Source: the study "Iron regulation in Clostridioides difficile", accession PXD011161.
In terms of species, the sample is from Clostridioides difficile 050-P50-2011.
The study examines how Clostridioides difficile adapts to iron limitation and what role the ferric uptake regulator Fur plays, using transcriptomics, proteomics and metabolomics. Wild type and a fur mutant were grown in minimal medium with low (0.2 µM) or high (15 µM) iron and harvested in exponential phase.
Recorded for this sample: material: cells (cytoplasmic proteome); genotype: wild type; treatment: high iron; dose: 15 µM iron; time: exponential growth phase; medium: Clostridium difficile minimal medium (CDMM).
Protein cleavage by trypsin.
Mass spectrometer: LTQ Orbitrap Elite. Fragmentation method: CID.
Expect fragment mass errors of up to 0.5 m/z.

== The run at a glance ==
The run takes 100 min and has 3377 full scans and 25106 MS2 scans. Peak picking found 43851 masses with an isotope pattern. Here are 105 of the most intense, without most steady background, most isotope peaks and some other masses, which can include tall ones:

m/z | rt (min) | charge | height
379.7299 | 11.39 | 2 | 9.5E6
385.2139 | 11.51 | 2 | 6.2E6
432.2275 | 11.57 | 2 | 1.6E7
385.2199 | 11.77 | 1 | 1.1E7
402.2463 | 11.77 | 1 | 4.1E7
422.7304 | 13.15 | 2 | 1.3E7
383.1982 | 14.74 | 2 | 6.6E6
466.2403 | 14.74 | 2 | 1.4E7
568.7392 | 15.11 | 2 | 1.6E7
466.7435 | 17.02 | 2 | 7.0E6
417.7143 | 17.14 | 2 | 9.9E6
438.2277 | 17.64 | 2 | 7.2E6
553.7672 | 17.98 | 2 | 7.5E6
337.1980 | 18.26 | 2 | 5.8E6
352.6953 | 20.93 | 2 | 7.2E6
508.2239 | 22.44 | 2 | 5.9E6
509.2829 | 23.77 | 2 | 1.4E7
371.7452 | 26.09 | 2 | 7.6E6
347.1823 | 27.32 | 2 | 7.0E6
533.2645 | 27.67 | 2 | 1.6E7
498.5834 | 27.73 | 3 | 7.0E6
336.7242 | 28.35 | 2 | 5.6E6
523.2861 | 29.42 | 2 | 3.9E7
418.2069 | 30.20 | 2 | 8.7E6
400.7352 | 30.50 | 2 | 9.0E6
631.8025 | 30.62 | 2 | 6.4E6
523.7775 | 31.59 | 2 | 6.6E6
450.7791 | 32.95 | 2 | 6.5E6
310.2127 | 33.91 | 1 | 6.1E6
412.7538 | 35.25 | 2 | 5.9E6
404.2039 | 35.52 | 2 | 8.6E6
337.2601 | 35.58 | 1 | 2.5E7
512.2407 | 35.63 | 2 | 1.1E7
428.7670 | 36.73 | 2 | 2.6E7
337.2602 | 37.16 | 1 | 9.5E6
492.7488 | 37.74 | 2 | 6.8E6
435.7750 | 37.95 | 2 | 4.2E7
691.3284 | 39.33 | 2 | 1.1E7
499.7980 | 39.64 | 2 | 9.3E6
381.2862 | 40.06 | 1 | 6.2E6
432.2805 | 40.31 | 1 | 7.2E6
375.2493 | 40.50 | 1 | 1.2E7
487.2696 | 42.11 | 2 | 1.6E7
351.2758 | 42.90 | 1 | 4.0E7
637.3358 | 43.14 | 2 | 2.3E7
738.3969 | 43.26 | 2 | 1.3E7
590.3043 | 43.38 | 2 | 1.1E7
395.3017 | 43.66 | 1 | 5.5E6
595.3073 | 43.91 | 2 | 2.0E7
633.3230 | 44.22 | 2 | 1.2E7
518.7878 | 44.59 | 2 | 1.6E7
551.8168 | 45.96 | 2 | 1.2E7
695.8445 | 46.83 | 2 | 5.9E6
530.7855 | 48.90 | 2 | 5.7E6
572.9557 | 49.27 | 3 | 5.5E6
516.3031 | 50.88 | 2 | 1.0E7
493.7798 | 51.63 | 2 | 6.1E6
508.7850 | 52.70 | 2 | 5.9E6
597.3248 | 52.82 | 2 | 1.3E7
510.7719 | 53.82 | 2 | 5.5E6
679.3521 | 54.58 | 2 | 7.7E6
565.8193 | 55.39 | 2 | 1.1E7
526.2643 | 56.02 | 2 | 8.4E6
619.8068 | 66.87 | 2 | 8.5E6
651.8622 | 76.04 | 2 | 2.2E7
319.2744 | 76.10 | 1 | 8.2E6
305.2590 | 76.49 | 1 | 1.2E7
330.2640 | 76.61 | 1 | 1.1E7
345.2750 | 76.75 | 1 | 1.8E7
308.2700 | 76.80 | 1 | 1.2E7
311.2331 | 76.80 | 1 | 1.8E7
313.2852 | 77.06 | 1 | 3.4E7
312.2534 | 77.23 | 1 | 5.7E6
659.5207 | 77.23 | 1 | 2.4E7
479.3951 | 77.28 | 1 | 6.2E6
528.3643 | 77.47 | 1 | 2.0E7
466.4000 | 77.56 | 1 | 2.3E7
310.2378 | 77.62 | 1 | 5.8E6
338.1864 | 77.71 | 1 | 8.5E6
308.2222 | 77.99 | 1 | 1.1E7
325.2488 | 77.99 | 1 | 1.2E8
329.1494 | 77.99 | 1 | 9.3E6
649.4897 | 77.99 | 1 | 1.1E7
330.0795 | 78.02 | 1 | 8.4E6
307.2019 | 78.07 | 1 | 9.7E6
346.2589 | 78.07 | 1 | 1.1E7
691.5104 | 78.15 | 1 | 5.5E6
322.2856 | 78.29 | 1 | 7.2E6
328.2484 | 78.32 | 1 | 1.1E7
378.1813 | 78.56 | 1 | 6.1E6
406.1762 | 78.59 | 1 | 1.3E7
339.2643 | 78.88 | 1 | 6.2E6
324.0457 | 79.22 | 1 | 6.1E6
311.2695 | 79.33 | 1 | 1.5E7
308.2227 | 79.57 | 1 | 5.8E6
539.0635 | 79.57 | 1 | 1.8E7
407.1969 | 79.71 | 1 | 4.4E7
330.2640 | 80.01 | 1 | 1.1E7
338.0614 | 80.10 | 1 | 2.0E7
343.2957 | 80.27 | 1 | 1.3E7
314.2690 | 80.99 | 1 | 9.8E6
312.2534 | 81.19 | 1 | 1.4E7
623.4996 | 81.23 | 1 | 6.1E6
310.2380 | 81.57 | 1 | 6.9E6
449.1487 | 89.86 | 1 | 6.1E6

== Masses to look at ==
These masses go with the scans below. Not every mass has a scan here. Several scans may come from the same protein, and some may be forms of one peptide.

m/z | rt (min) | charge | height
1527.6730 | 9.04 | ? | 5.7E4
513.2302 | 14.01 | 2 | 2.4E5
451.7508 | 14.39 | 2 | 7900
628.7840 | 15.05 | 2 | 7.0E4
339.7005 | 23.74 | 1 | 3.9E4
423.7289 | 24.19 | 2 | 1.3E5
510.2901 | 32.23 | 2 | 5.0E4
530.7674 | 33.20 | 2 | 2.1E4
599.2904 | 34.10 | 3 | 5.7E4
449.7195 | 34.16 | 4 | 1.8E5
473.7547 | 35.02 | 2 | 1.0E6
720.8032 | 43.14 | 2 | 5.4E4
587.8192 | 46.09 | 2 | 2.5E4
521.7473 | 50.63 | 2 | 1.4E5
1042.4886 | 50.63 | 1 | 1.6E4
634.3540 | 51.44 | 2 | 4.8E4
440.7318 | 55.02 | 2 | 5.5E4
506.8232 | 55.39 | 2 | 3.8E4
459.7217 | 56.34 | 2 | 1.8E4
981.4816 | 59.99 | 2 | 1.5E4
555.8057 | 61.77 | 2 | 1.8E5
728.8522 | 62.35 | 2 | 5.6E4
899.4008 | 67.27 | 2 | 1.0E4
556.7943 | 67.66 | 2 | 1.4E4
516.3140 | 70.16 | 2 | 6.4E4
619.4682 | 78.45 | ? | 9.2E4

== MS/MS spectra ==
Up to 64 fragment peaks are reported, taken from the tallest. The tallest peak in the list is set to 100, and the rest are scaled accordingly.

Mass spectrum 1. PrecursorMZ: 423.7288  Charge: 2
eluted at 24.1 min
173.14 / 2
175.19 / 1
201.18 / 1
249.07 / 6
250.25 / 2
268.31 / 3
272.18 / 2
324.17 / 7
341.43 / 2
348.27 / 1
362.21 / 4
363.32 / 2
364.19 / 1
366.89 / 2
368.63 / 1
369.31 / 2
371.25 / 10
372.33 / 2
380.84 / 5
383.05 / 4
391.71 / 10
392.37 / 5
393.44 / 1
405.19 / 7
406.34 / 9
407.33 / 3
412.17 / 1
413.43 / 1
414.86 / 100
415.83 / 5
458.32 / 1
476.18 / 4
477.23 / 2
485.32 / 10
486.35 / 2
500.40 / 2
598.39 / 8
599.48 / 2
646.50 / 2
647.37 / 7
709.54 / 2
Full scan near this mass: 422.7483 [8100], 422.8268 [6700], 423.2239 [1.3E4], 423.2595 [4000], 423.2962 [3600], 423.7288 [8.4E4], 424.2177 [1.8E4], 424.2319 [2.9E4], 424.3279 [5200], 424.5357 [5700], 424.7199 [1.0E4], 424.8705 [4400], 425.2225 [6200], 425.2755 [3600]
Fragment assignments: 371.25 y3 | 485.32 y4 | 598.39 y5 | 249.07 b2 | 362.21 b3 | 476.18 b4 | 414.86 p-H2O²⁺ | 372.33 y3 isotope | 477.23 b4 isotope | 486.35 y4 isotope | 599.48 y5 isotope
Plausible peptides:
1. M(ox)TLNPVR, high, 95%

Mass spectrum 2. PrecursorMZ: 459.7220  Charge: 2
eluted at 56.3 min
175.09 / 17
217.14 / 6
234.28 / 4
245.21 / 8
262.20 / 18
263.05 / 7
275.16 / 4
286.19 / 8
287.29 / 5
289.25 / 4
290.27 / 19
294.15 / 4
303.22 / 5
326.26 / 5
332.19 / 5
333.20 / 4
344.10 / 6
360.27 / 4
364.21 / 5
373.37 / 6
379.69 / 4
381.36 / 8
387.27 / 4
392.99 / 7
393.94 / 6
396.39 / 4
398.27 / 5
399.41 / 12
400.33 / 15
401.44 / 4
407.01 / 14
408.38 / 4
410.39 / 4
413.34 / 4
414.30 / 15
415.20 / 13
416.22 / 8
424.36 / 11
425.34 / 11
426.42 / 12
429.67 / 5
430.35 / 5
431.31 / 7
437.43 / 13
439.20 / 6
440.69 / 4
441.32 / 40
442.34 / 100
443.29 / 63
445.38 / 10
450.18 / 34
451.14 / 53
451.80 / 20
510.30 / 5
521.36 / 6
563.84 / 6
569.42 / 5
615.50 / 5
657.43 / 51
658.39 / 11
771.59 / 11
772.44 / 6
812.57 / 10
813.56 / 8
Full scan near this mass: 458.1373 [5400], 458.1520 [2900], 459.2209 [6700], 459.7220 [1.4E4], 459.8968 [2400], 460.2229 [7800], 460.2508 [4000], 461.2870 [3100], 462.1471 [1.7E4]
Fragment assignments: 294.15 y2 | 657.43 y5 | 771.59 y6 | 262.20 b2 | 245.21 b2-NH3 | 521.36 b4-NH3 | 234.28 a2 | 451.14 p-H2O²⁺ | 658.39 y5 isotope
Plausible peptides:
1. FNFESFK, very high, 99%

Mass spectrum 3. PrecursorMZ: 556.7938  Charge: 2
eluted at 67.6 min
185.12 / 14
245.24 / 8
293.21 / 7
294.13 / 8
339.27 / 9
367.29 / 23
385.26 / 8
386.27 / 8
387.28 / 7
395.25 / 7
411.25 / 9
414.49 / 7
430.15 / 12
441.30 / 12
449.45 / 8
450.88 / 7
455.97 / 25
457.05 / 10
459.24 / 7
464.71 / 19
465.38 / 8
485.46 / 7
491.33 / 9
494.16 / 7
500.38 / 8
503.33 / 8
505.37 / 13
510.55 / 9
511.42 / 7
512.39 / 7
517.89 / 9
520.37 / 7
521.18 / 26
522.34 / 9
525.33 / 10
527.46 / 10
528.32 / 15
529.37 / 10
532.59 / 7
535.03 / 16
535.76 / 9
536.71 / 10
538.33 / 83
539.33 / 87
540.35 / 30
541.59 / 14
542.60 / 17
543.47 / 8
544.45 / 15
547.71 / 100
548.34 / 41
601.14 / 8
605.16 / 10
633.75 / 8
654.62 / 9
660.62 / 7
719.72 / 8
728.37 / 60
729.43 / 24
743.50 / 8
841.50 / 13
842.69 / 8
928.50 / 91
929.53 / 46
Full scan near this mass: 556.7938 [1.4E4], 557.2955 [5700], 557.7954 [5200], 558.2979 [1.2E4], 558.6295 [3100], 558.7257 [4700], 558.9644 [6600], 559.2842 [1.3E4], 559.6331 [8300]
Fragment assignments: 294.13 y2 | 395.25 y3 | 728.37 y5 | 841.50 y6 | 928.50 y7 | 185.12 b2 | 385.26 b4 | 512.39 y8-H2O²⁺ | 367.29 b4-H2O | 547.71 p-H2O²⁺ | 729.43 y5 isotope | 842.69 y6 isotope | 929.53 y7 isotope
Plausible peptides:
1. ALSIWM(ox)TFK, very high, 99%

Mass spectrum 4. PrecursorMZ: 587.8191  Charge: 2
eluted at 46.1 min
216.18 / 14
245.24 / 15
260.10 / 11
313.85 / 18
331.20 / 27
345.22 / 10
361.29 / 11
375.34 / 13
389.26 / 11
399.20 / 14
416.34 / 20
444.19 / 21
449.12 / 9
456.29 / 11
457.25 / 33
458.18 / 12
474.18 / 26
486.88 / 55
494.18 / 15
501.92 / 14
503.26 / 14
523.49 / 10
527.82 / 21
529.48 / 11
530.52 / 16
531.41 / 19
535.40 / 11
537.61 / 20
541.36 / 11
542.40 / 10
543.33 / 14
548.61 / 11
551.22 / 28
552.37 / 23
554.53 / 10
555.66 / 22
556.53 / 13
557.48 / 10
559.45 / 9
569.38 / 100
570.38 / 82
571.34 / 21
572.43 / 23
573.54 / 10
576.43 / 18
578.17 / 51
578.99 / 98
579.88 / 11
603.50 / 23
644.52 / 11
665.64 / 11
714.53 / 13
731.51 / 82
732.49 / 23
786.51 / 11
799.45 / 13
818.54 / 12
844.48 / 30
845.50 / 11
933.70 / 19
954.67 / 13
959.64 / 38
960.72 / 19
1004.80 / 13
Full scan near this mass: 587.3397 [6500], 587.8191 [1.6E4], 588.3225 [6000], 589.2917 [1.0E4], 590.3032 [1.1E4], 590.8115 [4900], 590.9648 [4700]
Fragment assignments: 260.10 y2 | 361.29 y3 | 603.50 y5 | 731.51 y6 | 844.48 y7 | 959.64 y8 | 537.61 y9²⁺ | 216.18 b2 | 331.20 b3 | 444.19 b4 | 572.43 b5 | 416.34 a4 | 578.99 p-H2O²⁺ | 573.54 b5 isotope | 732.49 y6 isotope | 845.50 y7 isotope | 960.72 y8 isotope
Plausible peptides:
1. TNDIQELTIK, very high, 99%

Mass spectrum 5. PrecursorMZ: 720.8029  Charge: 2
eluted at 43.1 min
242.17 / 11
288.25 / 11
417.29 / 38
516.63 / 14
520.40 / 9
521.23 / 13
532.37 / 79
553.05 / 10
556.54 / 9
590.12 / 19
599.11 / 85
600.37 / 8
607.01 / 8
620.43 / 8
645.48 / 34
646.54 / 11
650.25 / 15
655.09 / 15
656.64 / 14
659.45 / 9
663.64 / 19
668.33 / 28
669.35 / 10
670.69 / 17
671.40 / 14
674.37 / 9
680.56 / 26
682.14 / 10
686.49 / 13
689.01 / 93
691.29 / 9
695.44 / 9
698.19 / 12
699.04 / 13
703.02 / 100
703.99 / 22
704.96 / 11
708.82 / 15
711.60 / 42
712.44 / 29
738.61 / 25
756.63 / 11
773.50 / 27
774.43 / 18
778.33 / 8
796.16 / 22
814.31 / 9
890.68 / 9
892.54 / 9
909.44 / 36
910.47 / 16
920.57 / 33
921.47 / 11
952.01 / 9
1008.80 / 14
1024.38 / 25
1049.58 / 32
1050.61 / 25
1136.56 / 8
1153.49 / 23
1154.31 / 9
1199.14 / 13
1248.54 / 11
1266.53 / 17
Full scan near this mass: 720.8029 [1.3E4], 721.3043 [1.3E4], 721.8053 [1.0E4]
Fragment assignments: 288.25 y2 | 417.29 y3 | 532.37 y4 | 645.48 y5 | 773.50 y6 | 920.57 y7 | 1049.58 y8 | 599.11 y9²⁺ | 663.64 y10²⁺ | 521.23 b4 | 668.33 b5 | 909.44 b7 | 1024.38 b8 | 1153.49 b9 | 1266.53 b10 | 650.25 b5-H2O | 778.33 b6-H2O | 1248.54 b10-H2O | 711.60 p-H2O²⁺ | 646.54 y5 isotope | 669.35 b5 isotope | 910.47 b7 isotope | 921.47 y7 isotope | 1050.61 y8 isotope | 1154.31 b9 isotope
Plausible peptides:
1. DEM(ox)EM(ox)QLDELR, very high, 99%

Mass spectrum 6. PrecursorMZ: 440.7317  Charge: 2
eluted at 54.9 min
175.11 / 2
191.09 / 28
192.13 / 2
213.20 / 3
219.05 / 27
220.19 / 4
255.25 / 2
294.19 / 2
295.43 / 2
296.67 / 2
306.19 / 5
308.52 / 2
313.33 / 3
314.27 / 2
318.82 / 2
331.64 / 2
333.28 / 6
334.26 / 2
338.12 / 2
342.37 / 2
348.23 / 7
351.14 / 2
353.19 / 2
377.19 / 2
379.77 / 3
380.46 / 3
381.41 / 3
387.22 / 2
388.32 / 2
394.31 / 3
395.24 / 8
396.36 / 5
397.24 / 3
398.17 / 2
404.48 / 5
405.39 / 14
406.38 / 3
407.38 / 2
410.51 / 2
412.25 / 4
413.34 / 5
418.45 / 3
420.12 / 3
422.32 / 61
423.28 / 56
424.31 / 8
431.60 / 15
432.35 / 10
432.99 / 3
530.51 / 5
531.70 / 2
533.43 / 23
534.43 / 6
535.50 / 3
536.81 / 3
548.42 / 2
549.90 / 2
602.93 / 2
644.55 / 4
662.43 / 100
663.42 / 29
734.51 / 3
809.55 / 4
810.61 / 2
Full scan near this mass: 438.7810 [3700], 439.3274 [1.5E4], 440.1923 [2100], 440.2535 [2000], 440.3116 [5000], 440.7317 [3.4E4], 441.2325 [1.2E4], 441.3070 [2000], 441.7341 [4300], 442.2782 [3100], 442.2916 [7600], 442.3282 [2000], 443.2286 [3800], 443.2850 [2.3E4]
Fragment assignments: 333.28 y2 | 533.43 y4 | 662.43 y5 | 809.55 y6 | 405.39 y6²⁺ | 219.05 b2 | 348.23 b3 | 548.42 b5 | 734.51 b6 | 191.09 a2 | 431.60 p-H2O²⁺ | 534.43 y4 isotope | 663.42 y5 isotope | 810.61 y6 isotope
Plausible peptides:
1. AFESIWK, high, 95%

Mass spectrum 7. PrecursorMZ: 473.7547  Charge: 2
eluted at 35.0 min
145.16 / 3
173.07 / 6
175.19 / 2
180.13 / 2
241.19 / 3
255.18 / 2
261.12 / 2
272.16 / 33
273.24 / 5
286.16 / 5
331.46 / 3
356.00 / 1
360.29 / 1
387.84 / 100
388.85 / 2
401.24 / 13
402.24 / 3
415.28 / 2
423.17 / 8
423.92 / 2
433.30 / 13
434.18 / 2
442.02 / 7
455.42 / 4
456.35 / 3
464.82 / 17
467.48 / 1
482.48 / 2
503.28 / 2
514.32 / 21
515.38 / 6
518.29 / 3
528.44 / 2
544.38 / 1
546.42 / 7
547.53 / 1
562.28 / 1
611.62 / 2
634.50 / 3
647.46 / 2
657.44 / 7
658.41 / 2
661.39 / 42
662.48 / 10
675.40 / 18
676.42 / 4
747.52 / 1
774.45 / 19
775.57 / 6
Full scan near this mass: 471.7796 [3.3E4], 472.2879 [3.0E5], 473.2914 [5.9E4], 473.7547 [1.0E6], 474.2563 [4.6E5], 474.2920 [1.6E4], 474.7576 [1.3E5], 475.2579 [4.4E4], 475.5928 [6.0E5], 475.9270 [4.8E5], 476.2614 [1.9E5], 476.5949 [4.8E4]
Fragment assignments: 175.19 y1 | 272.16 y2 | 401.24 y3 | 514.32 y4 | 661.39 y5 | 774.45 y6 | 387.84 y6²⁺ | 423.17 y7²⁺ | 173.07 b2 | 286.16 b3 | 433.30 b4 | 546.42 b5 | 675.40 b6 | 415.28 b4-H2O | 657.44 b6-H2O | 145.16 a2 | 518.29 a5 | 647.46 a6 | 464.82 p-H2O²⁺ | 402.24 y3 isotope | 434.18 b4 isotope | 515.38 y4 isotope | 547.53 b5 isotope | 658.41 b6-H2O isotope | 662.48 y5 isotope | 676.42 b6 isotope | 775.57 y6 isotope
Plausible peptides:
1. TAIM(ox)LEPR, very high, 99%

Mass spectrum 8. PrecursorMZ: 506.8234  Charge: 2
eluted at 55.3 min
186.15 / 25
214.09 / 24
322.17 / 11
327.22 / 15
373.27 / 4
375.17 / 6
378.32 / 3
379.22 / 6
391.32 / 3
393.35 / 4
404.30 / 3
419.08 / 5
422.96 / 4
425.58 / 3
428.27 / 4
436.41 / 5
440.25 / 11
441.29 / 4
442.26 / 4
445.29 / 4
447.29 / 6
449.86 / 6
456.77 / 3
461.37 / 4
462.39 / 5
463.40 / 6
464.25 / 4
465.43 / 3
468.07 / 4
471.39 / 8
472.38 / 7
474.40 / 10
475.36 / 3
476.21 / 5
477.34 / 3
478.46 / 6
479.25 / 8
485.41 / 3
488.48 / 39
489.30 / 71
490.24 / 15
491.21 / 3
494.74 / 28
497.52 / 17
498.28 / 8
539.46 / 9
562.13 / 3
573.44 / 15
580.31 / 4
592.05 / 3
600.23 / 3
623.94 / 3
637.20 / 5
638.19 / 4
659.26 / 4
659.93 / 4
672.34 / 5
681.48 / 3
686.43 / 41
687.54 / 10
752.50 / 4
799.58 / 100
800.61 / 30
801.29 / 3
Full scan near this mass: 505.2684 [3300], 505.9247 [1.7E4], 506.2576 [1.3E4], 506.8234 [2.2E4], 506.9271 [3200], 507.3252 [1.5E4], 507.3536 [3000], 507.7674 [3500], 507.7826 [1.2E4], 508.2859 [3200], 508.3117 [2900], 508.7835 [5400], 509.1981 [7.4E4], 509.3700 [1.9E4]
Fragment assignments: 375.17 y3 | 474.40 y4 | 573.44 y5 | 686.43 y6 | 799.58 y7 | 214.09 b2 | 327.22 b3 | 440.25 b4 | 539.46 b5 | 186.15 a2 | 441.29 b4 isotope | 475.36 y4 isotope | 687.54 y6 isotope | 800.61 y7 isotope
Plausible peptides:
1. NVLLVVVEK, very high, 99%

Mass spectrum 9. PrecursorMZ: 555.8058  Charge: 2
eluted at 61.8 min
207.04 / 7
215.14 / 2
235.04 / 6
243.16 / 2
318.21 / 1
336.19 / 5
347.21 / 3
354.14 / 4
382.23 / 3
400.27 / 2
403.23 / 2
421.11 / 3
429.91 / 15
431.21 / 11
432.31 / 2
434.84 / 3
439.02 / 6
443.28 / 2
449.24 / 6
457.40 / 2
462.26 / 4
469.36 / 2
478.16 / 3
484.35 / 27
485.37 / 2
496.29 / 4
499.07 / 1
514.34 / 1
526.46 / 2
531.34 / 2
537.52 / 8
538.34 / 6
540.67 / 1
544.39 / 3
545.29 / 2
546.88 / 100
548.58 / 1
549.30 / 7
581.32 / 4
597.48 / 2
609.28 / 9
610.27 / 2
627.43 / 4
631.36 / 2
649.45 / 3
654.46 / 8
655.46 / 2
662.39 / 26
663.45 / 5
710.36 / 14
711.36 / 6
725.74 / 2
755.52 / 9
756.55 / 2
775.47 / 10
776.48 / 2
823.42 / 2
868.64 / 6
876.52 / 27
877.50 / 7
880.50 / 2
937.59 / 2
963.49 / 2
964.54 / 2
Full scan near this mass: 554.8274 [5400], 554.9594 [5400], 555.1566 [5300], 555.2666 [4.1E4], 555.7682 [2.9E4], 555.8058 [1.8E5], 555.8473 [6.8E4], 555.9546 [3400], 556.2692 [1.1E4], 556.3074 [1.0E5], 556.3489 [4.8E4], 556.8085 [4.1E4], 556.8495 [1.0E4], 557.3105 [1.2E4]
Fragment assignments: 347.21 y3 | 462.26 y4 | 549.30 y5 | 662.39 y6 | 775.47 y7 | 876.52 y8 | 235.04 b2 | 336.19 b3 | 449.24 b4 | 649.45 b6 | 877.50 b8 | 964.54 b9 | 429.91 y8-H2O²⁺ | 431.21 b4-H2O | 544.39 b5-H2O | 207.04 a2 | 546.88 p-H2O²⁺ | 432.31 b4-H2O isotope | 663.45 y6 isotope | 776.48 y7 isotope
Plausible peptides:
1. SFTIISDLSK, very high, 99%

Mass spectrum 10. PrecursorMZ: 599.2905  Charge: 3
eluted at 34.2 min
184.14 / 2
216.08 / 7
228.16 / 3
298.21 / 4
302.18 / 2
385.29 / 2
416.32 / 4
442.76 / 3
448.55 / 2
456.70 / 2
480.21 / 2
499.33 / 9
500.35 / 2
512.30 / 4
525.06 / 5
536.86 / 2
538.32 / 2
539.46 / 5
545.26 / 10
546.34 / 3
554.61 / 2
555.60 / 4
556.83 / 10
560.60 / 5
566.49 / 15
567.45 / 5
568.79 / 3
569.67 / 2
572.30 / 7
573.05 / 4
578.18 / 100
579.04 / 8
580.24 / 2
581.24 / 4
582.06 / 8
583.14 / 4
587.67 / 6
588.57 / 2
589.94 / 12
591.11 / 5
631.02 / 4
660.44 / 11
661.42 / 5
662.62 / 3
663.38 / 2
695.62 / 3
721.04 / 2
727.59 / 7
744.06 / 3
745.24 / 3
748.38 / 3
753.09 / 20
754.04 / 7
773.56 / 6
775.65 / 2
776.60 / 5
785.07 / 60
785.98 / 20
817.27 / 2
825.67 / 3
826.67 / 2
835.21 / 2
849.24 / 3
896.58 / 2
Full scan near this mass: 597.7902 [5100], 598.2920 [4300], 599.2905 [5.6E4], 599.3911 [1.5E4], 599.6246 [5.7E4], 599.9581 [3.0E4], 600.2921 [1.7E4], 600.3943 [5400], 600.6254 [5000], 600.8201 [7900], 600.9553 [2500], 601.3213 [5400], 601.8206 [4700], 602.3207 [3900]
Fragment assignments: 416.32 y3 | 545.26 y4 | 660.44 y5 | 773.56 y6 | 785.07 y12²⁺ | 566.49 y13³⁺ | 228.16 b2 | 748.38 b6 | 546.34 y4 isotope | 661.42 y5 isotope
Plausible peptides:
1. VKDEM(ox)EM(ox)QLDELRK, very high, 99%

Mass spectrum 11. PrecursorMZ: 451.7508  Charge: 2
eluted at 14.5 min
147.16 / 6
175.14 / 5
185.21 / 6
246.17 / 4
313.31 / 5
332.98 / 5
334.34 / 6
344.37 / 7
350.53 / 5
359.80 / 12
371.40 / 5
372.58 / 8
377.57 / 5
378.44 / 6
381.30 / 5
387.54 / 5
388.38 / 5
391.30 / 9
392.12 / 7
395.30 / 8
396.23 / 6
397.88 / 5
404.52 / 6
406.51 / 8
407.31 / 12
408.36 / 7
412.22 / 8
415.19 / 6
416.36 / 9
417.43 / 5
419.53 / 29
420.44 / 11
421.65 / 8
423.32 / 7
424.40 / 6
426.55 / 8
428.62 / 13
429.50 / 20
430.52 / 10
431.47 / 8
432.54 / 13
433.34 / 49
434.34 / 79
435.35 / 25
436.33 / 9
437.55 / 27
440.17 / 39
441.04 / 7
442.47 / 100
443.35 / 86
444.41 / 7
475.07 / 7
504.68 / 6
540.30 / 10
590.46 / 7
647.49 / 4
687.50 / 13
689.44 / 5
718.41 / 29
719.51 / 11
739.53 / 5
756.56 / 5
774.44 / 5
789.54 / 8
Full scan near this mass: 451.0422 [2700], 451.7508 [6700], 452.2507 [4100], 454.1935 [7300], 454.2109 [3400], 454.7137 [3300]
Fragment assignments: no ion series assigned
Plausible peptides: none found

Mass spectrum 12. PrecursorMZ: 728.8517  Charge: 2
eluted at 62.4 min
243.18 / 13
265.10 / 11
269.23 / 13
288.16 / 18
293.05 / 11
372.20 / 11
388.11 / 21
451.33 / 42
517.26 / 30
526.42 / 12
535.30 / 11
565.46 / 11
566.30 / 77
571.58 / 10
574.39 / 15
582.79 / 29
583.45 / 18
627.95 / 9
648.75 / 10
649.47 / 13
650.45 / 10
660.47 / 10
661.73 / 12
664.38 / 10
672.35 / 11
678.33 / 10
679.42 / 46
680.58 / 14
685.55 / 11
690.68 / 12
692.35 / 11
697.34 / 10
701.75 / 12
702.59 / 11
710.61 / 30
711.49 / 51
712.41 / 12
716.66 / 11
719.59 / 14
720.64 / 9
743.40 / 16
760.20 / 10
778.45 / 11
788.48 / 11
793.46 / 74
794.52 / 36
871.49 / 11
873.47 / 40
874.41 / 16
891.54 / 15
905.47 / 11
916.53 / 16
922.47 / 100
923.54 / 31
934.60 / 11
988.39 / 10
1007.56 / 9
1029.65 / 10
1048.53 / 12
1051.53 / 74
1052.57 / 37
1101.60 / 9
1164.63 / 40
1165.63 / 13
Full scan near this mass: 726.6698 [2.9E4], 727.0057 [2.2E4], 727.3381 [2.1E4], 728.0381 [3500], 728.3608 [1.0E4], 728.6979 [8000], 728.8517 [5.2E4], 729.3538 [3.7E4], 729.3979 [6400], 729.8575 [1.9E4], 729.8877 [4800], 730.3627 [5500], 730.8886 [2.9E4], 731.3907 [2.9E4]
Fragment assignments: 288.16 y2 | 451.33 y3 | 566.30 y4 | 679.42 y5 | 793.46 y6 | 922.47 y7 | 1051.53 y8 | 526.42 y8²⁺ | 1164.63 y9 | 582.79 y9²⁺ | 293.05 b2 | 535.30 b4 | 778.45 b6 | 891.54 b7 | 905.47 y7-NH3 | 517.26 b4-H2O | 873.47 b7-H2O | 988.39 b8-H2O | 265.10 a2 | 664.38 b5 or y10²⁺ | 680.58 y5 isotope | 794.52 y6 isotope | 923.54 y7 isotope | 1052.57 y8 isotope | 1165.63 y9 isotope
Plausible peptides:
1. EYLEENLDYLR, very high, 99%

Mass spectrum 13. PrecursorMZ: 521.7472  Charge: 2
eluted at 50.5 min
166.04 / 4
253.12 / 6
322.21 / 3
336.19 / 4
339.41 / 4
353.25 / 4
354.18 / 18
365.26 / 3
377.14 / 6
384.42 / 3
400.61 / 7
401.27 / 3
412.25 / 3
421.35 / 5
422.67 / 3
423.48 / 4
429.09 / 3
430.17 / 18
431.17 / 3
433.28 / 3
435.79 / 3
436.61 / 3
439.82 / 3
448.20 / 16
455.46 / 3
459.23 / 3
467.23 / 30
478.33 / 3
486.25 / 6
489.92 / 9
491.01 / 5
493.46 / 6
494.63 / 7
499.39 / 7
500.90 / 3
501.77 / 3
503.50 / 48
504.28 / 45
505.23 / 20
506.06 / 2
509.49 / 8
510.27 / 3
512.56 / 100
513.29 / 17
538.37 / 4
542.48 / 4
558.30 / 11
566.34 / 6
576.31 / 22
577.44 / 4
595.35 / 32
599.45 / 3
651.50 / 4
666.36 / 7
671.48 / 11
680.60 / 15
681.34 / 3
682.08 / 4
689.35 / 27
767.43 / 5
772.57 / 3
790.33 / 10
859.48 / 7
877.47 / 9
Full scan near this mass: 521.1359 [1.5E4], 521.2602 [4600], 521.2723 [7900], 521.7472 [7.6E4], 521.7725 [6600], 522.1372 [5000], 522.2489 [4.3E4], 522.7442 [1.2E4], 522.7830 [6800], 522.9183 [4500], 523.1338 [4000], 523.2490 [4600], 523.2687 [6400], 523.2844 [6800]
Fragment assignments: 166.04 y1 | 253.12 y2 | 354.18 y3 | 467.23 y4 | 538.37 y5 | 595.35 y6 | 666.36 y7 | 767.43 y8 | 377.14 b4 | 448.20 b5 | 505.23 b6 | 576.31 b7 | 689.35 b8 | 790.33 b9 | 877.47 b10 | 336.19 y3-H2O | 430.17 b5-H2O | 558.30 b7-H2O | 671.48 b8-H2O | 859.48 b10-H2O | 512.56 p-H2O²⁺ | 431.17 b5-H2O isotope | 506.06 b6 isotope | 577.44 b7 isotope
Plausible peptides:
1. GAM(ox)TAGALTSF, very high, 99%

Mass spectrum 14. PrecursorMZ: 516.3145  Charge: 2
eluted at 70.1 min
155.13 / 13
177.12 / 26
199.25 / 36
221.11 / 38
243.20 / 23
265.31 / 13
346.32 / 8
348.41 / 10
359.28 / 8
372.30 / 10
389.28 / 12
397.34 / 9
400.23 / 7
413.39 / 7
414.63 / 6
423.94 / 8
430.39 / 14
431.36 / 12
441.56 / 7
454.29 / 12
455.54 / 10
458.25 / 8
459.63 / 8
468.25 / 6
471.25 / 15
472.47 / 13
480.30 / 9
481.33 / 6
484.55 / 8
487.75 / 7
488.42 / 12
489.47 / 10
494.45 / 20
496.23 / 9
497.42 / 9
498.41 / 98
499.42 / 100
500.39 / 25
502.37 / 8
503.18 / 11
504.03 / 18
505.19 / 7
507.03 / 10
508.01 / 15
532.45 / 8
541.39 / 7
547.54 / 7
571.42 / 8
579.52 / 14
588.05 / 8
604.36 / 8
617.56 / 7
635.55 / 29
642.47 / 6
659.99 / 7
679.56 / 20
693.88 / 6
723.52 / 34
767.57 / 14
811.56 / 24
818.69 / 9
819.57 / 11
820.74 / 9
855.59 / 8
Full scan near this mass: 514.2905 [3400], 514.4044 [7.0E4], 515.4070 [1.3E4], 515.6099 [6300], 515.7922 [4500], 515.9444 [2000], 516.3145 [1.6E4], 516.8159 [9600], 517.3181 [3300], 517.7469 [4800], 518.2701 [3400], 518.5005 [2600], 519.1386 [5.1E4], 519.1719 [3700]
Fragment assignments: no ion series assigned
Plausible peptides: none found

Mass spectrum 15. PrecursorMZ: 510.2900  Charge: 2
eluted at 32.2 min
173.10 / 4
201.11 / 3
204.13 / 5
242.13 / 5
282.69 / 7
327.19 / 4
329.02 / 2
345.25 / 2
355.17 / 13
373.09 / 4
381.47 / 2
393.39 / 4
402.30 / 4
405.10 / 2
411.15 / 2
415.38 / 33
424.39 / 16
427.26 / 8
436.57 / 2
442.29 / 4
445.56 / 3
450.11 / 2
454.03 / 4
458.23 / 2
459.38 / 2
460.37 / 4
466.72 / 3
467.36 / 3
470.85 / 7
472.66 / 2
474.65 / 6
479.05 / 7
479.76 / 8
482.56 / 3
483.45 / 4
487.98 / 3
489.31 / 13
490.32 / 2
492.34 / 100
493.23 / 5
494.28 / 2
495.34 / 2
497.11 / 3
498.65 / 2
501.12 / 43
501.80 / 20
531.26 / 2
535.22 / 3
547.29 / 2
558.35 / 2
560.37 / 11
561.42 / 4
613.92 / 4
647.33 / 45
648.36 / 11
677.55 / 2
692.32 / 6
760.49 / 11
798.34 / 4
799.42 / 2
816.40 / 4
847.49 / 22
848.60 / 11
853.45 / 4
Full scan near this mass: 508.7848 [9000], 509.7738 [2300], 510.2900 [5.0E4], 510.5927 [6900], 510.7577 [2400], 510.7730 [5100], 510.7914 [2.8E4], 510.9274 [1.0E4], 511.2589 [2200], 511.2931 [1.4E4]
Fragment assignments: 204.13 y2 | 402.30 y4 | 489.31 y5 | 560.37 y6 | 647.33 y7 | 760.49 y8 | 847.49 y9 | 424.39 y9²⁺ | 173.10 b2 | 460.37 b5 | 531.26 b6 | 816.40 b9 | 415.38 y9-H2O²⁺ | 242.13 b3-H2O | 355.17 b4-H2O | 442.29 b5-H2O | 345.25 a4 | 501.12 p-H2O²⁺ | 490.32 y5 isotope | 561.42 y6 isotope | 648.36 y7 isotope | 848.60 y9 isotope
Plausible peptides:
1. ATSISASVVGK, very high, 99%

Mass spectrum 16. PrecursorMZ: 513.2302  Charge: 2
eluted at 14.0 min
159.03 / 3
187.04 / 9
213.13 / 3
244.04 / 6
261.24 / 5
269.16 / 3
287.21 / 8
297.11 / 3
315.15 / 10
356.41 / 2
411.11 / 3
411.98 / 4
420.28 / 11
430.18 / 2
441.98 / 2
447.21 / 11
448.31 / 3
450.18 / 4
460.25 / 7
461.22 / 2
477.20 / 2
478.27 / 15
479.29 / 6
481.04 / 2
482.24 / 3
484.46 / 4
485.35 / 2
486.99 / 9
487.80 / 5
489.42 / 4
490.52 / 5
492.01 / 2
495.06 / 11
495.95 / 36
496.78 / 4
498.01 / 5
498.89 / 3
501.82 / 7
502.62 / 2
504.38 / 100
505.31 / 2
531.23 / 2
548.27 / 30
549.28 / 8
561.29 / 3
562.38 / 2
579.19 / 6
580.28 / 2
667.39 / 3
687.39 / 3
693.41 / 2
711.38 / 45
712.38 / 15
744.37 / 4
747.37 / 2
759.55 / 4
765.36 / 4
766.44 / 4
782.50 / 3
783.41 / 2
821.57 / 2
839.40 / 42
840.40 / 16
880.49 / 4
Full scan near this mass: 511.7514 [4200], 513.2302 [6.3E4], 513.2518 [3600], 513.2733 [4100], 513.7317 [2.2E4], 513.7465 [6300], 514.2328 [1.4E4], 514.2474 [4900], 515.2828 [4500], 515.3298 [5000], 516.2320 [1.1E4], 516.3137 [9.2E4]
Fragment assignments: 261.24 y2 | 447.21 y4 | 548.27 y5 | 711.38 y6 | 839.40 y8 | 420.28 y8²⁺ | 187.04 b2 | 315.15 b4 | 478.27 b5 | 579.19 b6 | 430.18 y4-NH3 | 531.23 y5-NH3 | 693.41 y6-H2O | 297.11 b4-H2O | 460.25 b5-H2O | 561.29 b6-H2O | 747.37 b8-H2O | 159.03 a2 | 287.21 a4 | 450.18 a5 | 504.38 p-H2O²⁺ | 448.31 y4 isotope | 461.22 b5-H2O isotope | 479.29 b5 isotope | 549.28 y5 isotope | 580.28 b6 isotope | 712.38 y6 isotope | 840.40 y8 isotope
Plausible peptides:
1. GEGAYTGENK, very high, 99%

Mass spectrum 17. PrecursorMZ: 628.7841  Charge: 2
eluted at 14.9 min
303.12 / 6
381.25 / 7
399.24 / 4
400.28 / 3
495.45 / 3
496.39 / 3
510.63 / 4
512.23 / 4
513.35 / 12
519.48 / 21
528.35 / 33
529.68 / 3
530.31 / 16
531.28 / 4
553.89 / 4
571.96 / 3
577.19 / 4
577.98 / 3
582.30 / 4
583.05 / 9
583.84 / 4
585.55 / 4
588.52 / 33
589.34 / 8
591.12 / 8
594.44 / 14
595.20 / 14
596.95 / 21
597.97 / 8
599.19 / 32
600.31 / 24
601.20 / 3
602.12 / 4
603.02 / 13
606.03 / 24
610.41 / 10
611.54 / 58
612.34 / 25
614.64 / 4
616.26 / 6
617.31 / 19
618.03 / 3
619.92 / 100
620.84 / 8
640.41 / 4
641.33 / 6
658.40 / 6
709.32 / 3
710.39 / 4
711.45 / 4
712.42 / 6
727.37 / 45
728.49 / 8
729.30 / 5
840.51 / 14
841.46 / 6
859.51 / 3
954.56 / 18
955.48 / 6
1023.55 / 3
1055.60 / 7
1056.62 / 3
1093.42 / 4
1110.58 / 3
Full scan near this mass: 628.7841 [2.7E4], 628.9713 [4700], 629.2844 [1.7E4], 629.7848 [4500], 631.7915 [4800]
Fragment assignments: 381.25 y3 | 528.35 y4 | 599.19 y5 | 727.37 y6 | 840.51 y7 | 954.56 y8 | 1055.60 y9 | 303.12 b3 | 530.31 b5 | 658.40 b6 | 1023.55 b9 | 1110.58 b10 | 582.30 y5-NH3 | 709.32 y6-H2O | 710.39 y6-NH3 | 519.48 y9-H2O²⁺ | 399.24 b4-H2O | 512.23 b5-H2O | 513.35 b5-NH3 | 640.41 b6-H2O | 641.33 b6-NH3 | 712.42 b7-NH3 | 859.51 b8-NH3 | 1093.42 b10-NH3 | 619.92 p-H2O²⁺ | 531.28 b5 isotope | 728.49 y6 isotope | 841.46 y7 isotope | 955.48 y8 isotope | 1056.62 y9 isotope
Plausible peptides:
1. SNTNLQAM(ox)M(ox)SK, very high, 99%

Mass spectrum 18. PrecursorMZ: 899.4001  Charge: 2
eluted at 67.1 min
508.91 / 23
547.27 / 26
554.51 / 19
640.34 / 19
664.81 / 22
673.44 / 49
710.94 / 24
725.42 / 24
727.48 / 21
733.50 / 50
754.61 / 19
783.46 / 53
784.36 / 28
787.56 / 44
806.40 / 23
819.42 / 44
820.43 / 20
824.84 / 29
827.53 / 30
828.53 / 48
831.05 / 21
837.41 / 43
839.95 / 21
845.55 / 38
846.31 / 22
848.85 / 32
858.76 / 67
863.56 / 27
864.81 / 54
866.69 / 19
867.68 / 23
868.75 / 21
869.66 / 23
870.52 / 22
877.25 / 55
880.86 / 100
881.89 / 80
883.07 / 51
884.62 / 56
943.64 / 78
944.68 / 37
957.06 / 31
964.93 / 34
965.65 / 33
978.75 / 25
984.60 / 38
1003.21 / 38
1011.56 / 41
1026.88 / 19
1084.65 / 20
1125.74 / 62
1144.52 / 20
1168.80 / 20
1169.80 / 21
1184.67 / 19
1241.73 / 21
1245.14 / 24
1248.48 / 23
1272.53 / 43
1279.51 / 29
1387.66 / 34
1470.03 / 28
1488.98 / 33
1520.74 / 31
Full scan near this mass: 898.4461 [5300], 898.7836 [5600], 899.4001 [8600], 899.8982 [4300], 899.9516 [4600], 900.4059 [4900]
Fragment assignments: 783.46 y6 | 1011.56 y8 | 1125.74 y9 | 1272.53 y10 | 673.44 b5 | 787.56 b6 | 1144.52 b9-H2O | 784.36 y6 isotope
Plausible peptides:
1. M(ox)YTNFNIDFNNFNK, low, 50%
2. none of these, low, 50%

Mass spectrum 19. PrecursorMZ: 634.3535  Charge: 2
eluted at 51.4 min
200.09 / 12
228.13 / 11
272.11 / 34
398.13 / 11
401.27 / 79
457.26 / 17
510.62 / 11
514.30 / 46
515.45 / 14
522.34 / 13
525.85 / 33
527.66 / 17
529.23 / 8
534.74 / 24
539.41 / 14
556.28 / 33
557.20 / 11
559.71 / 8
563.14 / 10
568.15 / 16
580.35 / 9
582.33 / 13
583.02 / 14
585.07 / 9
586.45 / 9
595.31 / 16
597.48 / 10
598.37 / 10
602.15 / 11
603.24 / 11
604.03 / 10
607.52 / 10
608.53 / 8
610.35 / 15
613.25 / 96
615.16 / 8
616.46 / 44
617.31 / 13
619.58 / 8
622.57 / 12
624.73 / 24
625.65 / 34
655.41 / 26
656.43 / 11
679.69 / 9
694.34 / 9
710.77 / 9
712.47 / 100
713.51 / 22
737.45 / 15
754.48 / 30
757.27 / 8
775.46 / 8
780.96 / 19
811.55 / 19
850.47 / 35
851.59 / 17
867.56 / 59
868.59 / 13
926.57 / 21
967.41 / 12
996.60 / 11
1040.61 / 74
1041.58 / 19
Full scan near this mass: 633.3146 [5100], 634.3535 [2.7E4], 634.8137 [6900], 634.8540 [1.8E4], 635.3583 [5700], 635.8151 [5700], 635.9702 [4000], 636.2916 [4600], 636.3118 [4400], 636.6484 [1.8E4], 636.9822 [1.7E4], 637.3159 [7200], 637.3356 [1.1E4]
Fragment assignments: 272.11 y2 | 401.27 y3 | 514.30 y4 | 613.25 y5 | 712.47 y6 | 811.55 y7 | 926.57 y8 | 1040.61 y9 | 228.13 b2 | 457.26 b4 | 556.28 b5 | 655.41 b6 | 754.48 b7 | 867.56 b8 | 996.60 b9 | 737.45 b7-NH3 | 850.47 b8-NH3 | 200.09 a2 | 625.65 p-H2O²⁺ | 515.45 y4 isotope | 557.20 b5 isotope | 656.43 b6 isotope | 713.51 y6 isotope | 851.59 b8-NH3 isotope | 868.59 b8 isotope | 1041.58 y9 isotope
Plausible peptides:
1. NINDVVVIEPR, very high, 99%

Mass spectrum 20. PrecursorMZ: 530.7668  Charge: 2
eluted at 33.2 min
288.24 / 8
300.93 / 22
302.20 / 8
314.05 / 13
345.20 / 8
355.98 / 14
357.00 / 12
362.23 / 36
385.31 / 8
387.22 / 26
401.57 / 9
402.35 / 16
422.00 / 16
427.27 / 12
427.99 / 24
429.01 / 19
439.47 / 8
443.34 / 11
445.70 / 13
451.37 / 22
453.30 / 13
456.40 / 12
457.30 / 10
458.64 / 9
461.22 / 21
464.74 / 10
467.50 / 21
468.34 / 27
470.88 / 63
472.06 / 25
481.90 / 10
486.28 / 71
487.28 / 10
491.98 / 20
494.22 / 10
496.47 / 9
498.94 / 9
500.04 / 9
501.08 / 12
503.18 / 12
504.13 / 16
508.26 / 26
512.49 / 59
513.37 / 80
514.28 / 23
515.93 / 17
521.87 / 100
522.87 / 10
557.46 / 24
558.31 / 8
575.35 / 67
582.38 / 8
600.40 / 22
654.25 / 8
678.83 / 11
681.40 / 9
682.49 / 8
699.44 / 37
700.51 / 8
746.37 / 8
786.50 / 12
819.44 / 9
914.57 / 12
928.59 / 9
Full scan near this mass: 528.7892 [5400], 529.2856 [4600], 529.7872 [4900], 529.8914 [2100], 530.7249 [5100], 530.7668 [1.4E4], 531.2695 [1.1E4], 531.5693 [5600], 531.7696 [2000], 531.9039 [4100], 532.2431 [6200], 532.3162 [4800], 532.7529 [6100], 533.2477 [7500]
Fragment assignments: 362.23 y3 | 461.22 y4 | 575.35 y5 | 387.22 b4 | 486.28 b5 | 600.40 b6 | 699.44 b7 | 914.57 b9 | 345.20 y3-NH3 | 468.34 b5-H2O | 582.38 b6-H2O | 681.40 b7-H2O | 521.87 p-H2O²⁺ | 487.28 b5 isotope | 700.51 b7 isotope
Plausible peptides:
1. VDATVNVTNQ, high, 85%
2. none of these, very low, 15%

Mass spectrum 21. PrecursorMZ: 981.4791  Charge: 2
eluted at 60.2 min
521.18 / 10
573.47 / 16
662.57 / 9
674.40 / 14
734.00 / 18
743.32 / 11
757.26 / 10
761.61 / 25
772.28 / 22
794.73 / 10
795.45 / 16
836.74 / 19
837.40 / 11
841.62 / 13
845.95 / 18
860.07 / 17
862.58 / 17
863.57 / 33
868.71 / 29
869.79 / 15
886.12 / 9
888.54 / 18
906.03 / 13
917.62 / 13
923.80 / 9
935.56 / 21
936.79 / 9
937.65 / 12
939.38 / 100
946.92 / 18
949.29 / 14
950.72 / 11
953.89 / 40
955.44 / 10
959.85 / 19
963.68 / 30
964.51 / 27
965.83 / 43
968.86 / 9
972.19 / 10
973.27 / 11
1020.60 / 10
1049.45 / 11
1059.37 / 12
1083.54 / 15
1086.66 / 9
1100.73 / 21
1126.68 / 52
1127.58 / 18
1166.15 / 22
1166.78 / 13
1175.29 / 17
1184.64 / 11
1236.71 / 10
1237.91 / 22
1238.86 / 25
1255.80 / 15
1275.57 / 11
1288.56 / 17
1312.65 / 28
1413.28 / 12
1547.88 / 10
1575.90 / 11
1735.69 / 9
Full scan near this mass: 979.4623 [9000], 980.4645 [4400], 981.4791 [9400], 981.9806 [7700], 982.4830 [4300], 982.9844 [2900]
Fragment assignments: 573.47 y5 | 674.40 y6 | 761.61 y7 | 862.58 y8 | 963.68 y9 | 1126.68 y10 | 1255.80 y11 | 1312.65 y12 | 868.71 y15²⁺ | 836.74 b7 | 1100.73 b9 | 1288.56 b11 | 1575.90 b14 | 1127.58 y10 isotope
Plausible peptides:
1. ILFEM(ox)GEYTTSTGEVIR, very high, 99%

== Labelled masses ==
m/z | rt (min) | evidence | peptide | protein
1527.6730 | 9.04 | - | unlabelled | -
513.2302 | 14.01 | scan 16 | GEGAYTGENK | YitT family protein (A0A9P4D972)
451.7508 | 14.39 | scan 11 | unlabelled | -
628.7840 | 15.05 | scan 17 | SNTNLQAM(ox)M(ox)SK | NfeD family protein (A0A031WG05)
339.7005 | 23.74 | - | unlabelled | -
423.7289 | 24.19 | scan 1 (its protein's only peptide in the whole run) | M(ox)TLNPVR | Membrane-associated peptidase, M25 family (A0AAX3GWT7) (rests on one peptide)
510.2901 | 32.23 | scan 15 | ATSISASVVGK | mreC
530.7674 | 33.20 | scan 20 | VDATVNVTNQ | NfeD family protein (A0A031WG05)
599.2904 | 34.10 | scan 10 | VKDEM(ox)EM(ox)QLDELRK | PTS system, IIabc component (A0A069AKD8)
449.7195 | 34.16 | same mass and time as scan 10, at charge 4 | VKDEM(ox)EM(ox)QLDELRK | PTS system, IIabc component (A0A069AKD8)
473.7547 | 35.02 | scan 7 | TAIM(ox)LEPR | Proline racemase (A8DEZ8)
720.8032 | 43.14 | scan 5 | DEM(ox)EM(ox)QLDELR | PTS system, IIabc component (A0A069AKD8)
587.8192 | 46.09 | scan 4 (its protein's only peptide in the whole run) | TNDIQELTIK | Flagellar hook-length control protein FliK (A0A6N3FL28) (rests on one peptide)
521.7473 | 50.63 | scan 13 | GAM(ox)TAGALTSF | PTS system, IIabc component (A0A069AKD8)
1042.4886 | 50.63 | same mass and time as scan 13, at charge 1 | GAM(ox)TAGALTSF | PTS system, IIabc component (A0A069AKD8)
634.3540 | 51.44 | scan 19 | NINDVVVIEPR | mreC
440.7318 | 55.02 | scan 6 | AFESIWK | gluD
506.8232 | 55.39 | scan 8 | NVLLVVVEK | YitT family protein (A0A9P4D972)
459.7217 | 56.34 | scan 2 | FNFESFK | Aminotransferase class I/II-fold pyridoxal phosphate-dependent enzyme (A0A9P3WS97)
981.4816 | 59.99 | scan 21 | ILFEM(ox)GEYTTSTGEVIR | PTS system, IIabc component (A0A069AKD8)
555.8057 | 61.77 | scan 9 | SFTIISDLSK | YitT family protein (A0A9P4D972)
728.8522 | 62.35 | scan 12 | EYLEENLDYLR | Proline racemase (A8DEZ8)
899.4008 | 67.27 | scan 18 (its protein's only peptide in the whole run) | M(ox)YTNFNIDFNNFNK (only a guess) | DUF308 domain-containing protein (A0AAN5VJ24), if the peptide is right (rests on one peptide)
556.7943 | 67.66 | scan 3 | ALSIWM(ox)TFK | gluD
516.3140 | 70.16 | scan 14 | unlabelled | -
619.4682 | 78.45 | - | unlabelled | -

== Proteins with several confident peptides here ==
- Scans 3 and 6: 2 peptides of NAD-specific glutamate dehydrogenase (gluD, P27346). These scans cover residues 87-95 and 384-390 of its 421 residues.
- Scans 5, 10, 13 and 21: 4 peptides of PTS system, IIabc component (BN1095_650002, A0A069AKD8). These scans cover residues 203-219, 268-278 and 465-478 of its 482 residues.
- Scans 7 and 12: 2 peptides of Proline racemase (A8DEZ8). These scans cover residues 39-57 of its 335 residues.
- Scans 8, 9 and 16: 3 peptides of YitT family protein (KRM00_002825, A0A9P4D972). These scans cover residues 204-213 and 232-250 of its 286 residues.
- Scans 15 and 19: 2 peptides of Cell shape-determining protein MreC (mreC, Q18B04). These scans cover residues 131-141 and 286-296 of its 299 residues.
- Scans 17 and 20: 2 peptides of NfeD family protein (BN1095_630003, A0A031WG05). These scans cover residues 75-85 and 139-148 of its 148 residues.